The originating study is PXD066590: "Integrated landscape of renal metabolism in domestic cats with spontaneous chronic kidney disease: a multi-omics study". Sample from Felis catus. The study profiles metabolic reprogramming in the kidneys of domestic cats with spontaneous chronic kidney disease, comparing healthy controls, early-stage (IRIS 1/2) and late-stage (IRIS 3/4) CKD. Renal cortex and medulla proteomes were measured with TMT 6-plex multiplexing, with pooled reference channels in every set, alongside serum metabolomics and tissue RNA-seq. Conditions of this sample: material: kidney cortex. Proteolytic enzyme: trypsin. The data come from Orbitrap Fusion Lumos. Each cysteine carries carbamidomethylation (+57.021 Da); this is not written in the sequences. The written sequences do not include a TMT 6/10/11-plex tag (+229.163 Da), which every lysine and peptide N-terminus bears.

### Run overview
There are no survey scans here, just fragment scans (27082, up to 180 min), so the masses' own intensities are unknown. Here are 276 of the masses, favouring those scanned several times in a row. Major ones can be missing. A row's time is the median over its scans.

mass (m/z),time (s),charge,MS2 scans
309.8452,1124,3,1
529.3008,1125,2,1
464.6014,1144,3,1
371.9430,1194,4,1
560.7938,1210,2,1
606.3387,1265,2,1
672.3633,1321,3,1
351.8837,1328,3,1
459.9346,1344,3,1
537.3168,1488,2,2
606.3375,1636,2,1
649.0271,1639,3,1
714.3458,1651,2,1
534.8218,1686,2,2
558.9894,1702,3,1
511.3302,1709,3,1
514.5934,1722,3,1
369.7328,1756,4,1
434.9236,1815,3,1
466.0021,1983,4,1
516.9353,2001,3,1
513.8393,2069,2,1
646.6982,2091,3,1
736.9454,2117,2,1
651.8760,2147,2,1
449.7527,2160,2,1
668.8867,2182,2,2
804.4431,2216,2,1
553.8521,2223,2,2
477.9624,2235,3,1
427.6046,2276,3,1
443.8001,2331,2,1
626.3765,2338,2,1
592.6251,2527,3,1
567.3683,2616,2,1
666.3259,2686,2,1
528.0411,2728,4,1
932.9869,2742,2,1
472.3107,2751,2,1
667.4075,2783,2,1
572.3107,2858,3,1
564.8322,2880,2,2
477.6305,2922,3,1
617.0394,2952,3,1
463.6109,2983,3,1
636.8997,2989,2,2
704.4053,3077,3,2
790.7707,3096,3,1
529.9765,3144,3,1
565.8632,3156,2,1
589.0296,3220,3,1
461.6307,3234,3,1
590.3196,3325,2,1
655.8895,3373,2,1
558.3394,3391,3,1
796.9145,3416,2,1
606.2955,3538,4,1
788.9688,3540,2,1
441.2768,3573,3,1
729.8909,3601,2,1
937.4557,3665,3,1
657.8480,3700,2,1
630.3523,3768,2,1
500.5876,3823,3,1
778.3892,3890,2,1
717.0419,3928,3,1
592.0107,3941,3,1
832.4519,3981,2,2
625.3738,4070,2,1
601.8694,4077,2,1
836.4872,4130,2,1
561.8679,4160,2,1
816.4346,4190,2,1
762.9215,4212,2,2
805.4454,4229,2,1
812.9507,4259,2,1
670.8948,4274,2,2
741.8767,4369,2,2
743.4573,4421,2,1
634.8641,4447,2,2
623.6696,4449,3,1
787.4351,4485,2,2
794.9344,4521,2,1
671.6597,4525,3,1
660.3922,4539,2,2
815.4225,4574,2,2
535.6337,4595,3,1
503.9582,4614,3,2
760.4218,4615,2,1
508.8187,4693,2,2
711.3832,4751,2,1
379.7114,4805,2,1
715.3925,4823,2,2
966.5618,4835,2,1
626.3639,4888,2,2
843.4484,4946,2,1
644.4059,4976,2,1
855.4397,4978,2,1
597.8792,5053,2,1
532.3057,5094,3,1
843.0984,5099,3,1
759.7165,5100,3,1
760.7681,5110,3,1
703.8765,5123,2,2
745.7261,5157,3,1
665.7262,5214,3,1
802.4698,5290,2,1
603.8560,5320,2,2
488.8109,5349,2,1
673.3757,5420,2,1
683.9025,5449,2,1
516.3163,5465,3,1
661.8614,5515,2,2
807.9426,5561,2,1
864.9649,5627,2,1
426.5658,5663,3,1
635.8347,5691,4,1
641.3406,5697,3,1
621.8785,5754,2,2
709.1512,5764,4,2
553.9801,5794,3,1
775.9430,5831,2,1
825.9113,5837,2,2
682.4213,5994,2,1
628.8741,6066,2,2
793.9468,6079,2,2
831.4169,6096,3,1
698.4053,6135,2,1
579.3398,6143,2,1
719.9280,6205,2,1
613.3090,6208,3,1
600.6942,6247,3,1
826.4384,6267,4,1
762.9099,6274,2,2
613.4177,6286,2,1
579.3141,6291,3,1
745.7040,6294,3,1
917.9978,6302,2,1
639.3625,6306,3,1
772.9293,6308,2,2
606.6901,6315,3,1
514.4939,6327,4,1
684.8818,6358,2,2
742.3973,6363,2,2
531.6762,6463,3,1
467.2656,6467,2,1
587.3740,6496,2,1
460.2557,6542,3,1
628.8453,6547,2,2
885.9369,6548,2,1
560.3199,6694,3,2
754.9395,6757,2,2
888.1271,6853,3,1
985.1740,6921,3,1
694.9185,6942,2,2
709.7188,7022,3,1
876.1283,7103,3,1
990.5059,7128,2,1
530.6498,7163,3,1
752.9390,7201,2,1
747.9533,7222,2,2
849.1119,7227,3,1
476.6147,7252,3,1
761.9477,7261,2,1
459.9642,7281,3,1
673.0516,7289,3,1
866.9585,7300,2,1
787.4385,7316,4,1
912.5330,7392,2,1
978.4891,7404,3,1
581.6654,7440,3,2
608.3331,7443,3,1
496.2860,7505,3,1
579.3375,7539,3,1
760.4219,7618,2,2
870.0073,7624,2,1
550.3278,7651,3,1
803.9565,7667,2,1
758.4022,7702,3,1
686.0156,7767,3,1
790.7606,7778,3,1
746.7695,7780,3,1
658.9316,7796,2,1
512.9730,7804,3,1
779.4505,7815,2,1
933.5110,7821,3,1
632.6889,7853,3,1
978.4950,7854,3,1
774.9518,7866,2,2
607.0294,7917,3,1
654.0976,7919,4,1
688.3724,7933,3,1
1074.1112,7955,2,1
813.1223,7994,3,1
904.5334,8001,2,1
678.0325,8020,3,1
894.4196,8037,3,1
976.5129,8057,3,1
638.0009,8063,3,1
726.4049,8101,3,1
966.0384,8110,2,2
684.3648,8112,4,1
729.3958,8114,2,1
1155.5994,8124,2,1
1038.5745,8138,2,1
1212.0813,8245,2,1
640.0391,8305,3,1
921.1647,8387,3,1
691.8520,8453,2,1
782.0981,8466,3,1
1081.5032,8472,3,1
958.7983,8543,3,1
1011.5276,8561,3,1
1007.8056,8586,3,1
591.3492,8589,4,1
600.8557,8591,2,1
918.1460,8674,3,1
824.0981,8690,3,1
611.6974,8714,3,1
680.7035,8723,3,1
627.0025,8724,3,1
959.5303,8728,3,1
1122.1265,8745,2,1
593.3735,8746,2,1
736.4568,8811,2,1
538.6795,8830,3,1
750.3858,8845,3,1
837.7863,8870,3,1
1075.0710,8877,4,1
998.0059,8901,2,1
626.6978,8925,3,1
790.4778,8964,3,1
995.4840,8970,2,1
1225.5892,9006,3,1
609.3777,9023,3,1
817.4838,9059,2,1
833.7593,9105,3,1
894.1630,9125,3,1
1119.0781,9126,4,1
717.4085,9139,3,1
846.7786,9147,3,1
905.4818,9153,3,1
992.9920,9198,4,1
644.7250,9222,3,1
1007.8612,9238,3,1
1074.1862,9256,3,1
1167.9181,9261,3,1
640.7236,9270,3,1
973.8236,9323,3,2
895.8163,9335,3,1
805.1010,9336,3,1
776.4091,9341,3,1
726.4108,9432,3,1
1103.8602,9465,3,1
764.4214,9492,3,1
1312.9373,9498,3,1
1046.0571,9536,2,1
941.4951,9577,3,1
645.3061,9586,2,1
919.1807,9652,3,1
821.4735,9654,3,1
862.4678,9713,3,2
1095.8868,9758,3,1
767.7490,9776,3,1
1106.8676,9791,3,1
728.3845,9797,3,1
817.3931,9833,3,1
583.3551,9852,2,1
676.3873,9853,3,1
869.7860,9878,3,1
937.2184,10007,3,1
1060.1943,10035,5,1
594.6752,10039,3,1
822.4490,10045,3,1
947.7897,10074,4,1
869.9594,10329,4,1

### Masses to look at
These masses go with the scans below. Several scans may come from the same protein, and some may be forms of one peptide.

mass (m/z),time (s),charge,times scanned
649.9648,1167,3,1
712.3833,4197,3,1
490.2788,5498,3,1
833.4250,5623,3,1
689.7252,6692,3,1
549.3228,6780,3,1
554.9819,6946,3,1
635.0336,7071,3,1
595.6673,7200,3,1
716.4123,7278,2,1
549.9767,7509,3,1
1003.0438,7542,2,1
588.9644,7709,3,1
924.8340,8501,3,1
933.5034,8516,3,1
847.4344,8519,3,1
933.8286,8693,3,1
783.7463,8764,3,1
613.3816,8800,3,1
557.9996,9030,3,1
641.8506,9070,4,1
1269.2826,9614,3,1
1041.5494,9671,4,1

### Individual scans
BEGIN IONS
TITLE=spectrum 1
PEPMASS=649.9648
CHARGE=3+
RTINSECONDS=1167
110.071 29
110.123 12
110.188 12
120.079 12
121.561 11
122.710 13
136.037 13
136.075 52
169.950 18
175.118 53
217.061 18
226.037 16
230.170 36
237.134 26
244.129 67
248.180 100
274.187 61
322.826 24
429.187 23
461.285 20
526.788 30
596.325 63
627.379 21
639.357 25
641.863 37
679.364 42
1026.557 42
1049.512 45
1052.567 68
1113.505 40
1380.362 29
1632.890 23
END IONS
Fragment assignments: nothing assigned
Peptide candidates: no reliable match

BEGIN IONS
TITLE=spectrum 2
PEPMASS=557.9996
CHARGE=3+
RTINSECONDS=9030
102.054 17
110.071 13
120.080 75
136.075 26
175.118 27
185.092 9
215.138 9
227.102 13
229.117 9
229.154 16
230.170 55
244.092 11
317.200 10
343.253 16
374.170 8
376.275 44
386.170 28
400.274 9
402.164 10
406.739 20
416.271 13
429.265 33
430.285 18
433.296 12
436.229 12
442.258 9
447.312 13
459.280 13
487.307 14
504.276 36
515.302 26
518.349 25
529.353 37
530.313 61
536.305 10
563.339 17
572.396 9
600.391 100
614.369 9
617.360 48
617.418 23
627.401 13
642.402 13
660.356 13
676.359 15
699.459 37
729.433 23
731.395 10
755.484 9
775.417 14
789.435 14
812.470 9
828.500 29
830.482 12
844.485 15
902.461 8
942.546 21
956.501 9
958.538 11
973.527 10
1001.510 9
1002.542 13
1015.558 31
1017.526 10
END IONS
Fragment assignments: 175.118 (y1) | 504.276 (y4) | 617.360 (y5) | 844.485 (y7) | 973.527 (y8) | 317.200 (b1) | 416.271 (b2) | 529.353 (b3) | 600.391 (b4) | 699.459 (b5) | 828.500 (b6) | 942.546 (b7) | 956.501 (y8-17) | 572.396 (a4) | 102.054 (imm. E) | 230.170 (intact tag)
Peptide candidates:
  SVLAVENLLTLDR	near certain
Source protein: Kinesin family member 13B (KIF13B, A0ABI7YWQ4)

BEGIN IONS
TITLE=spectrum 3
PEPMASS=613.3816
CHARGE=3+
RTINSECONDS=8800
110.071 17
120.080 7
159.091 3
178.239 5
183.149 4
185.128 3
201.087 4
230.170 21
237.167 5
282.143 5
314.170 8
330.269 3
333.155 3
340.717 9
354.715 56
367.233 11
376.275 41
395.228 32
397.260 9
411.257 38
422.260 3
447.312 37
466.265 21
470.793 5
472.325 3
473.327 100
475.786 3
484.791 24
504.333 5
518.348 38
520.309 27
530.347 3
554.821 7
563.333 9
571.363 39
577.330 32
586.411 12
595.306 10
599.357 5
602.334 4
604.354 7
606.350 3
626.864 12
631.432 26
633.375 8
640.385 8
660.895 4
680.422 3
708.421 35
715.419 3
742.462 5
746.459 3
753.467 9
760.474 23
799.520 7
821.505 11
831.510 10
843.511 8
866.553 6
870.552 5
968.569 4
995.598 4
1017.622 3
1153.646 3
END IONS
Fragment assignments: 376.275 (y1) | 473.327 (y2) | 237.167 (y2(2+)) | 586.411 (y3) | 799.520 (y5) | 870.552 (y6) | 1017.622 (y7) | 571.363 (b3) | 708.421 (b4) | 354.715 (b4(2+)) | 821.505 (b5) | 411.257 (b5(2+)) | 968.569 (b6) | 484.791 (b6(2+)) | 520.309 (b7(2+)) | 1153.646 (b8) | 577.330 (b8(2+)) | 626.864 (b9(2+)) | 475.786 (b6-18(2+)) | 333.155 (internal-FAN) | 110.071 (imm. H) | 120.080 (imm. F) | 230.170 (intact tag)
Peptide candidates:
  LLDHLFANVIPK	near certain
Source protein: Dimethylglycine dehydrogenase (DMGDH, A0ABI7YBQ1)

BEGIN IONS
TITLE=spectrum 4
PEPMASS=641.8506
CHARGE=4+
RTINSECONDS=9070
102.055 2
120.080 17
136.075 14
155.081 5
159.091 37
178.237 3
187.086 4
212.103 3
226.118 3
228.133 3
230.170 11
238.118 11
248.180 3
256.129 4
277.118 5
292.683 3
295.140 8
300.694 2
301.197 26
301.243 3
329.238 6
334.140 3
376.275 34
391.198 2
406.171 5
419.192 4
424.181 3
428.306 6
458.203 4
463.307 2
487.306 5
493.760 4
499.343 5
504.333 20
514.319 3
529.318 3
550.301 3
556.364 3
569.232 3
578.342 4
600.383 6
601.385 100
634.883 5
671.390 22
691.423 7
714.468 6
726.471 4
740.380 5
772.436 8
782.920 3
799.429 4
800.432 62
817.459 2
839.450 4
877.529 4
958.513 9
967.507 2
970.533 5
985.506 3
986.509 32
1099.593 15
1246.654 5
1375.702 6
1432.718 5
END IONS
Fragment assignments: 376.275 (y1) | 504.333 (y2) | 601.385 (y3) | 301.197 (y3(2+)) | 714.468 (y4) | 877.529 (y5) | 329.238 (b1) | 428.306 (b2) | 499.343 (b3) | 556.364 (b4) | 671.390 (b5) | 800.432 (b6) | 986.509 (b7) | 1099.593 (b8) | 1246.654 (b9) | 1375.702 (b10) | 1432.718 (b11) | 487.306 (y2-17) | 292.683 (y3-17(2+)) | 301.243 (a1) | 772.436 (a6) | 958.513 (a7) | 155.081 (internal-GP) | 212.103 (internal-GPG) | 226.118 (internal-PQ) | 228.133 (internal-VAG) | 238.118 (internal-PGT-18) | 256.129 (internal-PGT) | 277.118 (internal-FE) | 334.140 (internal-FEG) | 419.192 (internal-PGTY) | 102.055 (imm. E) | 120.080 (imm. F) | 136.075 (imm. Y) | 159.091 (imm. W) | 230.170 (intact tag)
Peptide candidates:
  VVAGDEWLFEGPGTYIPQK	near certain
Source protein: Major vault protein (MVP, A0ABI7ZBV4)

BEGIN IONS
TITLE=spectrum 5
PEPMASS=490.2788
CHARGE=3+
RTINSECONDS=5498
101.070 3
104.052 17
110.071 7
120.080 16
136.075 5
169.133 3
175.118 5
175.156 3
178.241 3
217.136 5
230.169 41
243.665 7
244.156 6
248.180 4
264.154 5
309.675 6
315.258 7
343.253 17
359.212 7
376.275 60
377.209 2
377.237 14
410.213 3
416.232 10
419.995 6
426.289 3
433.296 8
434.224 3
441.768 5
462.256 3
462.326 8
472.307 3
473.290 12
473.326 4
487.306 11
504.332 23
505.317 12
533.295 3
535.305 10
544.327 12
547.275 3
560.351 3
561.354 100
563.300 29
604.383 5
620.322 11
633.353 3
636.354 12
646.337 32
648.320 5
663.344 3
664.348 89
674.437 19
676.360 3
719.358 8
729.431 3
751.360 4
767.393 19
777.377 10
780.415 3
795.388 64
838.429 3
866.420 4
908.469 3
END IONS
Fragment assignments: 376.275 (y1) | 504.332 (y2) | 561.354 (y3) | 674.437 (y4) | 359.212 (b1) | 416.232 (b2) | 563.300 (b3) | 664.348 (b4) | 795.388 (b5) | 908.469 (b6) | 487.306 (y2-17) | 244.156 (y2-17(2+)) | 544.327 (y3-17) | 646.337 (b4-18) | 777.377 (b5-18) | 535.305 (a3) | 636.354 (a4) | 767.393 (a5) | 101.070 (imm. Q) | 104.052 (imm. M) | 120.080 (imm. F) | 230.169 (intact tag)
Peptide candidates:
  EGFTMIGQK	near certain
Source protein: Sushi domain-containing protein (CFH, A0ABI7ZF47)

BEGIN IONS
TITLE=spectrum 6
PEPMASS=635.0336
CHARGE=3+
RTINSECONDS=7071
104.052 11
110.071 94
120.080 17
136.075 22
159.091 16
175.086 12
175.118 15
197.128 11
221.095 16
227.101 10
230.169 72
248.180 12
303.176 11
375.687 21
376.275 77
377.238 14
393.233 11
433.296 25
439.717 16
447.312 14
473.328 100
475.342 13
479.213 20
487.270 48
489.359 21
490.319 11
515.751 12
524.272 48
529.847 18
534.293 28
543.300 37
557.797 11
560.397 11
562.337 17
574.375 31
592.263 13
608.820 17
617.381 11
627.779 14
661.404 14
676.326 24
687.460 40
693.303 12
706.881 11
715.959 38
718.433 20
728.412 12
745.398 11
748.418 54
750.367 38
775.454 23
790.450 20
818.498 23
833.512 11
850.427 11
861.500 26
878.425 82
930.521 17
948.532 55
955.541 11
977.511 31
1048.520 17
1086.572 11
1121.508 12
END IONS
Fragment assignments: 376.275 (y1) | 473.328 (y2) | 574.375 (y3) | 687.460 (y4) | 818.498 (y5) | 748.418 (b5) | 861.500 (b6) | 948.532 (b7) | 543.300 (b8(2+)) | 608.820 (b9(2+)) | 930.521 (b7-18) | 534.293 (b8-18(2+)) | 706.881 (b11-18(2+)) | 104.052 (imm. M) | 110.071 (imm. H) | 120.080 (imm. F) | 230.169 (intact tag)
Peptide candidates:
  VGFTNISHMLTPK	near certain
Source protein: Dimethylglycine dehydrogenase (DMGDH, A0ABI7YBQ1)

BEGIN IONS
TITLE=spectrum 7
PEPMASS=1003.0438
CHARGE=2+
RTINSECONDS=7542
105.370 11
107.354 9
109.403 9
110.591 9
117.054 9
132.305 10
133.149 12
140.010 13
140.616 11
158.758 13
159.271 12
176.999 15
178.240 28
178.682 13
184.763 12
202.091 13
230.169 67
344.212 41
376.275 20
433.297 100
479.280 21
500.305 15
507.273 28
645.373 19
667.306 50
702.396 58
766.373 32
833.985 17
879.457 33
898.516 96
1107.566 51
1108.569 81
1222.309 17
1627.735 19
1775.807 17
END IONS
Fragment assignments: 376.275 (y1) | 433.297 (y2) | 645.373 (y4) | 702.396 (y5) | 898.516 (y7) | 344.212 (b1) | 507.273 (b2) | 667.306 (b3) | 766.373 (b4) | 879.457 (b5) | 1107.566 (b7) | 479.280 (a2) | 230.169 (intact tag)
Peptide candidates:
  NYCVILDPVGPDGK	near certain
Source protein: Major vault protein (MVP, A0ABI7ZBV4)

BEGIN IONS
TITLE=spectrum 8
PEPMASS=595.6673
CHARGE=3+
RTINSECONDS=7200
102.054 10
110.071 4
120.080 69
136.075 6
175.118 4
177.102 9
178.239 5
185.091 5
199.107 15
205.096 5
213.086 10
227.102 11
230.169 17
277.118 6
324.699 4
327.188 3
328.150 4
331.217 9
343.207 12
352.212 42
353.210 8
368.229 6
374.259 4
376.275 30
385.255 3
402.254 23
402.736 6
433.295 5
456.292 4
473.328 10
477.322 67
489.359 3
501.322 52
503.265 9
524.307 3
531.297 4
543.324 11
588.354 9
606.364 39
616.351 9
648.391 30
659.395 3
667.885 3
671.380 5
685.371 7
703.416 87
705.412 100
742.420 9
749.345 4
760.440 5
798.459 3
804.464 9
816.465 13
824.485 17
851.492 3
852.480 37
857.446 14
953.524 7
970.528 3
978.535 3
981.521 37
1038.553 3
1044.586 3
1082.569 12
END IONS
Fragment assignments: 376.275 (y1) | 477.322 (y2) | 606.364 (y3) | 703.416 (y4) | 352.212 (y4(2+)) | 804.464 (y5) | 402.736 (y5(2+)) | 331.217 (b1) | 402.254 (b2) | 501.322 (b3) | 648.391 (b4) | 705.412 (b5) | 852.480 (b6) | 981.521 (b7) | 1082.569 (b8) | 588.354 (y3-18) | 343.207 (y4-18(2+)) | 374.259 (a2) | 473.328 (a3) | 824.485 (a6) | 953.524 (a7) | 177.102 (internal-FG-28) | 199.107 (internal-TP) | 205.096 (internal-FG) | 227.102 (internal-PE) | 277.118 (internal-FE) | 328.150 (internal-ETP) | 102.054 (imm. E) | 120.080 (imm. F) | 230.169 (intact tag)
Peptide candidates:
  TAVFGFETPETK	near certain
Source protein: Major vault protein (MVP, A0ABI7ZBV4)

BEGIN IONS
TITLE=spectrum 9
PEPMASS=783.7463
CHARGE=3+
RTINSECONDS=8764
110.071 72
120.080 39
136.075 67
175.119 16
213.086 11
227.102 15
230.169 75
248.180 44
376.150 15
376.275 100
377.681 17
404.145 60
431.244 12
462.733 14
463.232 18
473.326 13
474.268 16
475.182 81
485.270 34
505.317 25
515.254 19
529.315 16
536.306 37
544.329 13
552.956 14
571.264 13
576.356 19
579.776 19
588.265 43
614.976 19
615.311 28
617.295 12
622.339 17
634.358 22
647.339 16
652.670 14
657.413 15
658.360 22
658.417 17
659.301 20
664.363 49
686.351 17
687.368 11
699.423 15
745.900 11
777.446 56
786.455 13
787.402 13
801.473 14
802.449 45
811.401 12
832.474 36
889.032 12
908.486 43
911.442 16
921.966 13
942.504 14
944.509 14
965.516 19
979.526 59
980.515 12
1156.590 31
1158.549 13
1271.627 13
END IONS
Fragment assignments: 376.275 (y1) | 505.317 (y2) | 634.358 (y3) | 965.516 (y6) | 529.315 (b3) | 658.360 (b4) | 787.402 (b5) | 1158.549 (b8) | 1271.627 (b9) | 230.169 (intact tag)
Peptide candidates:
  GLEEENQELLMSLEEK	very likely
Source protein: IF rod domain-containing protein (NES, A0ABI7WPZ5)

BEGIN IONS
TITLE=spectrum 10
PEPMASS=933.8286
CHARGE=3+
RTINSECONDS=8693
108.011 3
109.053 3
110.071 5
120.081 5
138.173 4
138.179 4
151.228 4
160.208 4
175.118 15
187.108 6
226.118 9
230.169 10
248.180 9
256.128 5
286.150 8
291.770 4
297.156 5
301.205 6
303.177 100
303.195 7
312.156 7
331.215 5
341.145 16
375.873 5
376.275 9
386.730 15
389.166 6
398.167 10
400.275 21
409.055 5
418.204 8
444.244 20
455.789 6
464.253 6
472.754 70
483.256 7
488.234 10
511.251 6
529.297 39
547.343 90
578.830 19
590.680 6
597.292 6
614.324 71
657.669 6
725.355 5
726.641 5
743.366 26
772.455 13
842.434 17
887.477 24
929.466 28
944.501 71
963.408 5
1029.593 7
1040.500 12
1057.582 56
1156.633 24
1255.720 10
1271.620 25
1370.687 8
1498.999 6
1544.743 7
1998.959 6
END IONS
Fragment assignments: 175.118 (y1) | 303.177 (y2) | 418.204 (y3) | 614.324 (y5) | 743.366 (y6) | 842.434 (y7) | 929.466 (y8) | 1271.620 (y11) | 1370.687 (y12) | 1544.743 (y14) | 301.205 (b1) | 400.275 (b2) | 547.343 (b3) | 772.455 (b5) | 887.477 (b6) | 944.501 (b7) | 1057.582 (b8) | 1255.720 (b10) | 286.150 (y2-17) | 597.292 (y5-17) | 725.355 (y6-18) | 1040.500 (y9-17) | 1029.593 (a8) | 187.108 (internal-VS) | 226.118 (internal-PQ) | 312.156 (internal-PVD) | 341.145 (internal-PQN[+0.9840]) | 389.166 (internal-SSVD) | 398.167 (internal-PQN[+0.9840]G) | 511.251 (internal-PQN[+0.9840]GL) | 120.081 (imm. F) | 230.169 (intact tag)
Peptide candidates:
  AVFPQN[+0.9840]GLVVSSVDVQSVEPVDQR	near certain
Source protein: Major vault protein (MVP, A0ABI7ZBV4)

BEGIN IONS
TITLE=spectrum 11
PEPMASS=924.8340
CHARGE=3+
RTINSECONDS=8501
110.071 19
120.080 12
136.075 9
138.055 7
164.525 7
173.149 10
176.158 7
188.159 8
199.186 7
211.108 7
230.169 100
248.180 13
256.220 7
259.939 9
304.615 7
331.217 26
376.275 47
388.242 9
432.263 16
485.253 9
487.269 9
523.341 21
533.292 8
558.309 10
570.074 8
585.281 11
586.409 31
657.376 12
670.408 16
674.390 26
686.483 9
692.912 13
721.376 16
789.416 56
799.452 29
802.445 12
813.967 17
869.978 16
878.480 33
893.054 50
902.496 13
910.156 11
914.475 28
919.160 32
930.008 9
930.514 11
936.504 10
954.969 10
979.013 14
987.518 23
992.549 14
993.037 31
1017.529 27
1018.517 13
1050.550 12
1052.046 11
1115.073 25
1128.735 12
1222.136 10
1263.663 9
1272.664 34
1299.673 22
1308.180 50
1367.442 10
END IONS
Fragment assignments: 376.275 (y1) | 523.341 (y2) | 670.408 (y3) | 799.452 (y4) | 914.475 (y5) | 692.912 (y7(2+)) | 813.967 (y9(2+)) | 878.480 (y10(2+)) | 992.549 (y12(2+)) | 331.217 (b1) | 432.263 (b2) | 674.390 (b4) | 789.416 (b5) | 902.496 (b6) | 1017.529 (b7) | 930.008 (b12(2+)) | 987.518 (b13(2+)) | 1052.046 (b14(2+)) | 869.978 (y10-17(2+)) | 979.013 (b13-17(2+)) | 919.160 (p-17(3+)) | 120.080 (imm. F) | 230.169 (intact tag) | 930.514 (b12(2+)+i)
Peptide candidates:
  TTIEDLDENQLKDEFFK	near certain
Source protein: Sugar phosphate phosphatase (ARMT1, A0ABI7Y3S6)

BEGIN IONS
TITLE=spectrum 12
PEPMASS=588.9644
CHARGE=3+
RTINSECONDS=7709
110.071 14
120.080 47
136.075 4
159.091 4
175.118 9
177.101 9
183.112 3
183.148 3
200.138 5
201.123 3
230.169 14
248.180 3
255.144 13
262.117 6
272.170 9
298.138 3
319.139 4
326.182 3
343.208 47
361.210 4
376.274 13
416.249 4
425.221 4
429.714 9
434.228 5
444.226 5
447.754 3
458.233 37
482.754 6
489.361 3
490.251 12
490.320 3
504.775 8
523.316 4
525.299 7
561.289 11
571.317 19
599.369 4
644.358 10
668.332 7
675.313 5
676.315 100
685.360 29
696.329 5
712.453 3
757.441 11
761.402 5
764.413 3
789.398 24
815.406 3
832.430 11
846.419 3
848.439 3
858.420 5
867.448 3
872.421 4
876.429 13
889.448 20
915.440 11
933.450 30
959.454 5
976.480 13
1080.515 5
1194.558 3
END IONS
Fragment assignments: 175.118 (y1) | 272.170 (y2) | 343.208 (y3) | 458.233 (y4) | 571.317 (y5) | 685.360 (y6) | 832.430 (y7) | 889.448 (y8) | 976.480 (y9) | 361.210 (b1) | 490.251 (b2) | 561.289 (b3) | 676.315 (b4) | 789.398 (b5) | 876.429 (b6) | 933.450 (b7) | 1080.515 (b8) | 1194.558 (b9) | 255.144 (y2-17) | 326.182 (y3-17) | 668.332 (y6-17) | 815.406 (y7-17) | 872.421 (y8-17) | 959.454 (y9-17) | 858.420 (b6-18) | 915.440 (b7-18) | 761.402 (a5) | 848.439 (a6) | 183.112 (internal-LS-18) | 201.123 (internal-LS) | 262.117 (internal-FN) | 319.139 (internal-GFN) | 120.080 (imm. F) | 230.169 (intact tag)
Peptide candidates:
  MEADLSGFNIDAPR	near certain
Source protein: Sidoreflexin (WBP1L, A0ABI7XDH8)

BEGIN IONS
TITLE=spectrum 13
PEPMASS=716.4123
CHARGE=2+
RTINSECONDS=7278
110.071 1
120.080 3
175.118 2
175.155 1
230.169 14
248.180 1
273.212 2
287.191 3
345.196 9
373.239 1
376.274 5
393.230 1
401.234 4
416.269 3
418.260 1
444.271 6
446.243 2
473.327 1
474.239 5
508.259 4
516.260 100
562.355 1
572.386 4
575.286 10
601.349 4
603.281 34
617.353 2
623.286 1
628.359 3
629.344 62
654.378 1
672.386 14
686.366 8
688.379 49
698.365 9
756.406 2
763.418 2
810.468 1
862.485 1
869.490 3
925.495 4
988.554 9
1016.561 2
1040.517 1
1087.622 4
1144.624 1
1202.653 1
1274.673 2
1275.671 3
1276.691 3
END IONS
Fragment assignments: 175.118 (y1) | 988.554 (y9) | 1087.622 (y10) | 345.196 (b1) | 756.406 (b6) | 869.490 (b7) | 1016.561 (b8) | 1144.624 (b9) | 120.080 (imm. F) | 230.169 (intact tag)
Peptide candidates:
  DVPTGGIFQLR	very likely
Source protein: Kinesin family member 13B (KIF13B, A0ABI7YWQ4)

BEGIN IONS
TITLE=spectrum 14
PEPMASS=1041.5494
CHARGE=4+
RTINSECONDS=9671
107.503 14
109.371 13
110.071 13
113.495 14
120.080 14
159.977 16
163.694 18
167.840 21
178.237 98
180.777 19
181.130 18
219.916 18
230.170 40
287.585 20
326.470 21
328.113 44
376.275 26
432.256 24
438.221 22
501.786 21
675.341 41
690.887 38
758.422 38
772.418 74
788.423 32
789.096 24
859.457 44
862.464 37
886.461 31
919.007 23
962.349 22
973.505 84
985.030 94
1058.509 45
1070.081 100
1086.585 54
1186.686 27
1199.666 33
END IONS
Fragment assignments: 432.256 (y4) | 675.341 (y6) | 788.423 (y7) | 859.457 (y8) | 973.505 (y9) | 1086.585 (y10) | 1199.666 (y11) | 1186.686 (b9) | 690.887 (b11(2+)) | 772.418 (b12(2+)) | 985.030 (b16(2+)) | 1070.081 (b18(2+)) | 862.464 (b14-18(2+)) | 919.007 (b15-18(2+)) | 328.113 (internal-PDD) | 110.071 (imm. H) | 230.170 (intact tag)
Peptide candidates:
  STLLATIQEHGYPTINLGIVGDNPDDLLNALNEGISR	very likely
Source protein: MoaB/Mog domain-containing protein (GPHN, A0ABI8A6I7)

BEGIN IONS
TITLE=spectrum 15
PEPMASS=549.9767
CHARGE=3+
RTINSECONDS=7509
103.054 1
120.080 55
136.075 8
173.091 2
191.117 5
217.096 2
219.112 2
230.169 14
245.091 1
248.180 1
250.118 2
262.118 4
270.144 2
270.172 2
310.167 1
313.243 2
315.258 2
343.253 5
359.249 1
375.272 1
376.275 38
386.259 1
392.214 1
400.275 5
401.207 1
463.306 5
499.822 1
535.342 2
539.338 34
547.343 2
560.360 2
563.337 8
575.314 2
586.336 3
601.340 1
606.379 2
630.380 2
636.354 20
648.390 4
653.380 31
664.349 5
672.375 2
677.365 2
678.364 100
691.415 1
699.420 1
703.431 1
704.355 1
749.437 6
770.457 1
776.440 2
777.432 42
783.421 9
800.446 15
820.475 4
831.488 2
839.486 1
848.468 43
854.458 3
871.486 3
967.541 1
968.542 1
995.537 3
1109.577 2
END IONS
Fragment assignments: 376.275 (y1) | 539.338 (y2) | 270.172 (y2(2+)) | 653.380 (y3) | 800.446 (y4) | 871.486 (y5) | 343.253 (b1) | 400.275 (b2) | 563.337 (b3) | 678.364 (b4) | 777.432 (b5) | 848.468 (b6) | 995.537 (b7) | 1109.577 (b8) | 359.249 (y1-17) | 636.354 (y3-17) | 783.421 (y4-17) | 392.214 (y4-17(2+)) | 854.458 (y5-17) | 315.258 (a1) | 535.342 (a3) | 749.437 (a5) | 820.475 (a6) | 967.541 (a7) | 191.117 (internal-AF-28) | 219.112 (internal-AF) | 262.118 (internal-FN) | 120.080 (imm. F) | 136.075 (imm. Y) | 230.169 (intact tag) | 968.542 (a7+i)
Peptide candidates:
  LGYDVAFNYK	near certain
Source protein: Prostaglandin reductase 1 (PTGR1, A0ABI7WHF4)

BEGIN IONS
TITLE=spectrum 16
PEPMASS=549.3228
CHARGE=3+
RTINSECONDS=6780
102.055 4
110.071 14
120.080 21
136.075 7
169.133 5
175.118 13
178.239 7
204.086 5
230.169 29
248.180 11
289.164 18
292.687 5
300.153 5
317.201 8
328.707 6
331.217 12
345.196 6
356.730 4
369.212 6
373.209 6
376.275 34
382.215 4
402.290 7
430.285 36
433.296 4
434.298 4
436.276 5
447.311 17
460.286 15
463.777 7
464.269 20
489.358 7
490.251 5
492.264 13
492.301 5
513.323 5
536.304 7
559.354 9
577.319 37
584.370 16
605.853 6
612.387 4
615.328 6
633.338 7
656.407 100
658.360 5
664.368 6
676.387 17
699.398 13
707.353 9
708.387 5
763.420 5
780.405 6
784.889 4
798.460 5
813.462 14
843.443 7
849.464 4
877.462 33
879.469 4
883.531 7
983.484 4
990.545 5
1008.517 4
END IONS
Fragment assignments: 175.118 (y1) | 460.286 (y4) | 559.354 (y5) | 656.407 (y6) | 328.707 (y6(2+)) | 883.531 (y8) | 317.201 (b1) | 430.285 (b2) | 577.319 (b3) | 676.387 (b4) | 763.420 (b5) | 877.462 (b6) | 990.545 (b7) | 513.323 (b3-64) | 612.387 (b4-64) | 813.462 (b6-64) | 402.290 (a2) | 849.464 (a6) | 369.212 (internal-PVTA) | 230.169 (intact tag)
Peptide candidates:
  SLM[+15.9949]VSNIPVTAIR	near certain
Source protein: Dimethylglycine dehydrogenase (DMGDH, A0ABI7YBQ1)

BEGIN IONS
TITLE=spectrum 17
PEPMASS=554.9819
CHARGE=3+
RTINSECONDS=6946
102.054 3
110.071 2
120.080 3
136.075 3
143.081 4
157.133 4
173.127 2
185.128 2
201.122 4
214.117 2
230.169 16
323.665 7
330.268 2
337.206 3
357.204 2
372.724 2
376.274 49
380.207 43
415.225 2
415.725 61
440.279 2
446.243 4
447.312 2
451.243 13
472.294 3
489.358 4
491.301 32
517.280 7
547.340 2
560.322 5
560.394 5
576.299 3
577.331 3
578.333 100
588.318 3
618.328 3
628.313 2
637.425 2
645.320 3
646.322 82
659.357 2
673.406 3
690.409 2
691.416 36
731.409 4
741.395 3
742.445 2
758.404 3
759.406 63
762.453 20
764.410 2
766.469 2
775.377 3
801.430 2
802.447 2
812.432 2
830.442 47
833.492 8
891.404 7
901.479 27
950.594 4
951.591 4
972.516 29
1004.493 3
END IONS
Fragment assignments: 376.274 (y1) | 491.301 (y2) | 578.333 (y3) | 691.416 (y4) | 762.453 (y5) | 833.492 (y6) | 446.243 (b2) | 517.280 (b3) | 646.322 (b4) | 759.406 (b5) | 830.442 (b6) | 901.479 (b7) | 972.516 (b8) | 560.322 (y3-18) | 673.406 (y4-18) | 337.206 (y4-18(2+)) | 372.724 (y5-18(2+)) | 628.313 (b4-18) | 741.395 (b5-18) | 812.432 (b6-18) | 618.328 (a4) | 731.409 (a5) | 802.447 (a6) | 143.081 (internal-AA) | 157.133 (internal-LA-28) | 173.127 (internal-LS-28) | 185.128 (internal-LA) | 201.122 (internal-LS) | 214.117 (internal-AAA) | 102.054 (imm. E) | 230.169 (intact tag)
Peptide candidates:
  SEAELAAALSDK	near certain
Source protein: Lamin B2 (LMNB2, A0ABI7YKX7)

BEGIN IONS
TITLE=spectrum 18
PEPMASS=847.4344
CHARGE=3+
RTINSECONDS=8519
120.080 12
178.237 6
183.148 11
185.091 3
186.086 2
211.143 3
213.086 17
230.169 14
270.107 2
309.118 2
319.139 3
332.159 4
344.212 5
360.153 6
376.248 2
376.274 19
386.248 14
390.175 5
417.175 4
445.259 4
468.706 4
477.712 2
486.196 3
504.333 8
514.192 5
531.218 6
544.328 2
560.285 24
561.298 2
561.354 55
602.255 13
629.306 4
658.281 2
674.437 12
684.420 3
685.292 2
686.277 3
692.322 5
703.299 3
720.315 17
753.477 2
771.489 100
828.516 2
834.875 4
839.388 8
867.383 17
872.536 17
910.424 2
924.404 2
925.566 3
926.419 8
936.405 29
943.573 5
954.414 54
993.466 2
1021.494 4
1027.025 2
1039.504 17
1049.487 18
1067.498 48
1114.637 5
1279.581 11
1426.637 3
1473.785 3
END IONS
Fragment assignments: 376.274 (y1) | 504.333 (y2) | 561.354 (y3) | 674.437 (y4) | 771.489 (y5) | 386.248 (y5(2+)) | 872.536 (y6) | 943.573 (y7) | 1114.637 (y9) | 1473.785 (y12) | 344.212 (b1) | 445.259 (b2) | 560.285 (b3) | 720.315 (b4) | 867.383 (b5) | 954.414 (b6) | 1067.498 (b7) | 1279.581 (b9) | 1426.637 (b10) | 544.328 (y3-17) | 925.566 (y7-18) | 1039.504 (y17-18(2+)) | 936.405 (b6-18) | 1049.487 (b7-18) | 692.322 (a4) | 839.388 (a5) | 926.419 (a6) | 183.148 (internal-LP-28) | 185.091 (internal-PD-28) | 186.086 (internal-NA) | 211.143 (internal-LP) | 213.086 (internal-PD) | 319.139 (internal-FGN) | 360.153 (internal-PDF) | 390.175 (internal-FGNA) | 417.175 (internal-PDFG) | 531.218 (internal-PDFGN) | 602.255 (internal-PDFGNA) | 120.080 (imm. F) | 230.169 (intact tag)
Peptide candidates:
  NTDCFSLPDFGNATPIGQK	near certain
Source protein: Sushi domain-containing protein (CFH, A0ABI7ZF47)

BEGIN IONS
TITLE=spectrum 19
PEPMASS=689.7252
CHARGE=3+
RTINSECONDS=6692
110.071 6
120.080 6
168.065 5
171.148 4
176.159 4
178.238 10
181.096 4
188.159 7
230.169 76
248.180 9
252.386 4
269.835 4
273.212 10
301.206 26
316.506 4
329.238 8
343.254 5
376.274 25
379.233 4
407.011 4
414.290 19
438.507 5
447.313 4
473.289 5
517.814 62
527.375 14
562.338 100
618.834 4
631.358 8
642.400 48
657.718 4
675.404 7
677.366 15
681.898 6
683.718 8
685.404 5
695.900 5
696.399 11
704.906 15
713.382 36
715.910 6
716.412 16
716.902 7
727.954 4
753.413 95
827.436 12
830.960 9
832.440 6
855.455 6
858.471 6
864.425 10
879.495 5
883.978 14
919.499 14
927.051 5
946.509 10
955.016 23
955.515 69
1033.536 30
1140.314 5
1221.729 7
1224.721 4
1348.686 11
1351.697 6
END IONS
Fragment assignments: 376.274 (y1) | 562.338 (y3) | 677.366 (y4) | 517.814 (y5(2+)) | 713.382 (y8(2+)) | 827.436 (y10(2+)) | 883.978 (y11(2+)) | 301.206 (b1) | 414.290 (b2) | 527.375 (b3) | 642.400 (b4) | 1033.536 (b7) | 695.900 (b8(2+)) | 753.413 (b9(2+)) | 273.212 (a1) | 683.718 (p-18(3+)) | 473.289 (internal-DK) | 120.080 (imm. F) | 230.169 (intact tag)
Peptide candidates:
  ALLDFEDKN[+0.9840]GEK	near certain
Source protein: Major vault protein (MVP, A0ABI7ZBV4)

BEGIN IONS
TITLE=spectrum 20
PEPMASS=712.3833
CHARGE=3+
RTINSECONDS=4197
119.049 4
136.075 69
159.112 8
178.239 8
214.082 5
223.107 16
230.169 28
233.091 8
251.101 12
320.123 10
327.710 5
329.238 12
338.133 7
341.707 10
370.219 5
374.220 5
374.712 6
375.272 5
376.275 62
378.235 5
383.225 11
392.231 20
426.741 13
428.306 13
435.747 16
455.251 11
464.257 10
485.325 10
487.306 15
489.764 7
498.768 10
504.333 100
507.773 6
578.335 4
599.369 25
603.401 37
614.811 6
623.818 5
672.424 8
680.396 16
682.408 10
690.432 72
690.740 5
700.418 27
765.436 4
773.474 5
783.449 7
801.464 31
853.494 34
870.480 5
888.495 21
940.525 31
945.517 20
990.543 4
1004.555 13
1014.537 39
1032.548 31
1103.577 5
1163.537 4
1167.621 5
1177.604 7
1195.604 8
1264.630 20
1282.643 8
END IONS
Fragment assignments: 376.275 (y1) | 504.333 (y2) | 603.401 (y3) | 690.432 (y4) | 853.494 (y5) | 940.525 (y6) | 329.238 (b1) | 428.306 (b2) | 485.325 (b3) | 599.369 (b4) | 700.418 (b5) | 801.464 (b6) | 888.495 (b7) | 945.517 (b8) | 1032.548 (b9) | 1195.604 (b10) | 1282.643 (b11) | 487.306 (y2-17) | 672.424 (y4-18) | 682.408 (b5-18) | 783.449 (b6-18) | 870.480 (b7-18) | 1014.537 (b9-18) | 1177.604 (b10-18) | 1264.630 (b11-18) | 773.474 (a6) | 1004.555 (a9) | 1167.621 (a10) | 223.107 (internal-SY-28) | 233.091 (internal-SY-18) | 251.101 (internal-SY) | 320.123 (internal-SYS-18) | 338.133 (internal-SYS) | 136.075 (imm. Y) | 230.169 (intact tag)
Peptide candidates:
  VVGNTTSGSYSYSVQK	near certain
Source protein: Dimethylglycine dehydrogenase (DMGDH, A0ABI7YBQ1)

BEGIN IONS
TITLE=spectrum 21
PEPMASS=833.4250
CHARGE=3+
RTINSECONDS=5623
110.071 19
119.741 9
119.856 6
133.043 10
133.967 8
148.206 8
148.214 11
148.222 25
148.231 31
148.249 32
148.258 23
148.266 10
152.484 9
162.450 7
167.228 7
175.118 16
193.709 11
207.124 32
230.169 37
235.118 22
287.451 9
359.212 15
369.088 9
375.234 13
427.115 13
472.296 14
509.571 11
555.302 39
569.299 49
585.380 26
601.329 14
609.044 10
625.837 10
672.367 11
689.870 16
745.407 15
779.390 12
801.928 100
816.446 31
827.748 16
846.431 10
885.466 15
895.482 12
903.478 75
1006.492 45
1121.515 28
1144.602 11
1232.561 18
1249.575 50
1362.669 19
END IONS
Fragment assignments: 175.118 (y1) | 375.234 (y3) | 601.329 (y5) | 672.367 (y6) | 1006.492 (y9) | 359.212 (b1) | 472.296 (b2) | 585.380 (b3) | 745.407 (b4) | 816.446 (b5) | 903.478 (b6) | 569.299 (b8(2+)) | 625.837 (b9(2+)) | 689.870 (b10(2+)) | 885.466 (b6-18) | 827.748 (p-17(3+)) | 110.071 (imm. H) | 133.043 (imm. C(cam)) | 230.169 (intact tag)
Peptide candidates:
  EIICASPHIQNGNYAPESIR	near certain
Source protein: Sushi domain-containing protein (CFH, A0ABI7ZF47)

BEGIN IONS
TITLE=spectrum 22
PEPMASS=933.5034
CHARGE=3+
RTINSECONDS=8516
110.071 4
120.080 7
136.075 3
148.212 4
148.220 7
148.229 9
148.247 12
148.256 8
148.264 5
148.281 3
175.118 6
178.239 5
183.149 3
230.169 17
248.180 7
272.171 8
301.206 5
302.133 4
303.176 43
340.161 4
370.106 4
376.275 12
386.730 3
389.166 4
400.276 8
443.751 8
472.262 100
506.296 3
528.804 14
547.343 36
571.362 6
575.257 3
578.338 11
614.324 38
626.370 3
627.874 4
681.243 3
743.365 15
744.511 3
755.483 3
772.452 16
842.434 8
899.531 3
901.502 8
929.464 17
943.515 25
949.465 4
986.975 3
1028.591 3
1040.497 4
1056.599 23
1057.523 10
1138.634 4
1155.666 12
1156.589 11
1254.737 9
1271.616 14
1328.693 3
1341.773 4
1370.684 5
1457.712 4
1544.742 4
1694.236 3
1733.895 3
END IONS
Against scan 10, this peptide measures about 0.98 Da lighter. The peaks in common include that scan's y2, y5, y6, y7, y8, y11, y12 and y14. Shifted by that mass: that scan's b7 to 943.515, b8 to 1056.599, b10 to 1254.737.
Fragment assignments: 175.118 (y1) | 303.176 (y2) | 614.324 (y5) | 743.365 (y6) | 842.434 (y7) | 929.464 (y8) | 1057.523 (y9) | 1156.589 (y10) | 1271.616 (y11) | 1370.684 (y12) | 1457.712 (y13) | 1544.742 (y14) | 301.206 (b1) | 400.276 (b2) | 547.343 (b3) | 772.452 (b5) | 943.515 (b7) | 1056.599 (b8) | 1155.666 (b9) | 1254.737 (b10) | 1341.773 (b11) | 1040.497 (y9-17) | 1138.634 (b9-17) | 302.133 (internal-SVD) | 340.161 (internal-PQN) | 389.166 (internal-SSVD) | 120.080 (imm. F) | 230.169 (intact tag)
Peptide candidates:
  AVFPQNGLVVSSVDVQSVEPVDQR	near certain
Source protein: Major vault protein (MVP, A0ABI7ZBV4)

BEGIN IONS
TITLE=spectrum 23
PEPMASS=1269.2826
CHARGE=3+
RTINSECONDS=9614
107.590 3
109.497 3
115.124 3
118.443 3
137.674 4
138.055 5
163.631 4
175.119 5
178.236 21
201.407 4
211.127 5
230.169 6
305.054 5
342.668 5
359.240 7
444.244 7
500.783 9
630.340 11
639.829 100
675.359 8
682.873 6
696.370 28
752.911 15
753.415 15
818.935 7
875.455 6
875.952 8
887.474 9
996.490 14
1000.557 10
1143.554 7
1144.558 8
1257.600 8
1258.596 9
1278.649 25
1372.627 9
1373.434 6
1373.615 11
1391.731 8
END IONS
Fragment assignments: 175.119 (y1) | 359.240 (y3) | 675.359 (y6) | 996.490 (y9) | 1143.554 (y10) | 1257.600 (y11) | 1372.627 (y12) | 630.340 (b3) | 887.474 (b6) | 444.244 (b6(2+)) | 1000.557 (b7) | 500.783 (b7(2+)) | 1278.649 (b9) | 639.829 (b9(2+)) | 1391.731 (b10) | 696.370 (b10(2+)) | 752.911 (b11(2+)) | 875.455 (b13(2+)) | 230.169 (intact tag) | 753.415 (b11(2+)+i) | 875.952 (b13(2+)+i) | 1144.558 (y10+i) | 1258.596 (y11+i)
Peptide candidates:
  REDSVALYDIIMNAGQEEGIDNFGTYAMNALR	very likely
Source protein: Dimethylglycine dehydrogenase (DMGDH, A0ABI7YBQ1)

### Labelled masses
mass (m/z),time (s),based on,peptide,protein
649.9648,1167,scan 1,unknown,-
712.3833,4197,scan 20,VVGNTTSGSYSYSVQK,DMGDH
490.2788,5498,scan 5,EGFTMIGQK,CFH
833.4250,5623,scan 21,EIICASPHIQNGNYAPESIR,CFH
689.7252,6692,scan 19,ALLDFEDKN[+0.9840]GEK,MVP
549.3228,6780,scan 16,SLM[+15.9949]VSNIPVTAIR,DMGDH
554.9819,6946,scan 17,SEAELAAALSDK,LMNB2
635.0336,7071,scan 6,VGFTNISHMLTPK,DMGDH
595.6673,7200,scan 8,TAVFGFETPETK,MVP
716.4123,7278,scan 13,DVPTGGIFQLR,KIF13B
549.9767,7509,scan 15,LGYDVAFNYK,PTGR1
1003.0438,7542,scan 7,NYCVILDPVGPDGK,MVP
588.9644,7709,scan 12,MEADLSGFNIDAPR,WBP1L
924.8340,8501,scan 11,TTIEDLDENQLKDEFFK,ARMT1
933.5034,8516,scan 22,AVFPQNGLVVSSVDVQSVEPVDQR,MVP
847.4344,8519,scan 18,NTDCFSLPDFGNATPIGQK,CFH
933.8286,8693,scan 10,AVFPQN[+0.9840]GLVVSSVDVQSVEPVDQR,MVP
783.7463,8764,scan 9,GLEEENQELLMSLEEK,NES
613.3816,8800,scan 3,LLDHLFANVIPK,DMGDH
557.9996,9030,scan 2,SVLAVENLLTLDR,KIF13B
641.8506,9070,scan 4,VVAGDEWLFEGPGTYIPQK,MVP
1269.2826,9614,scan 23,REDSVALYDIIMNAGQEEGIDNFGTYAMNALR,DMGDH
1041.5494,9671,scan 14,STLLATIQEHGYPTINLGIVGDNPDDLLNALNEGISR,GPHN

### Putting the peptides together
- Scans 2 and 13: 2 peptides of Kinesin family member 13B (KIF13B, A0ABI7YWQ4). These scans cover residues 1069-1079 and 1401-1413 of its 1993 residues.
- Scans 3, 6, 16, 20 and 23: 5 peptides of Dimethylglycine dehydrogenase (DMGDH, A0ABI7YBQ1). These scans cover residues 548-572, 659-671, 686-717 and 794-809 of its 864 residues.
- Scans 4, 7, 8, 10, 19 and 22: 5 peptides of Major vault protein (MVP, A0ABI7ZBV4). These scans cover residues 125-155, 280-293, 601-612 and 626-649 of its 890 residues.
- Scans 5, 18 and 21: 3 peptides of Sushi domain-containing protein (CFH, A0ABI7ZF47). These scans cover residues 264-283, 721-729 and 993-1011 of its 1181 residues.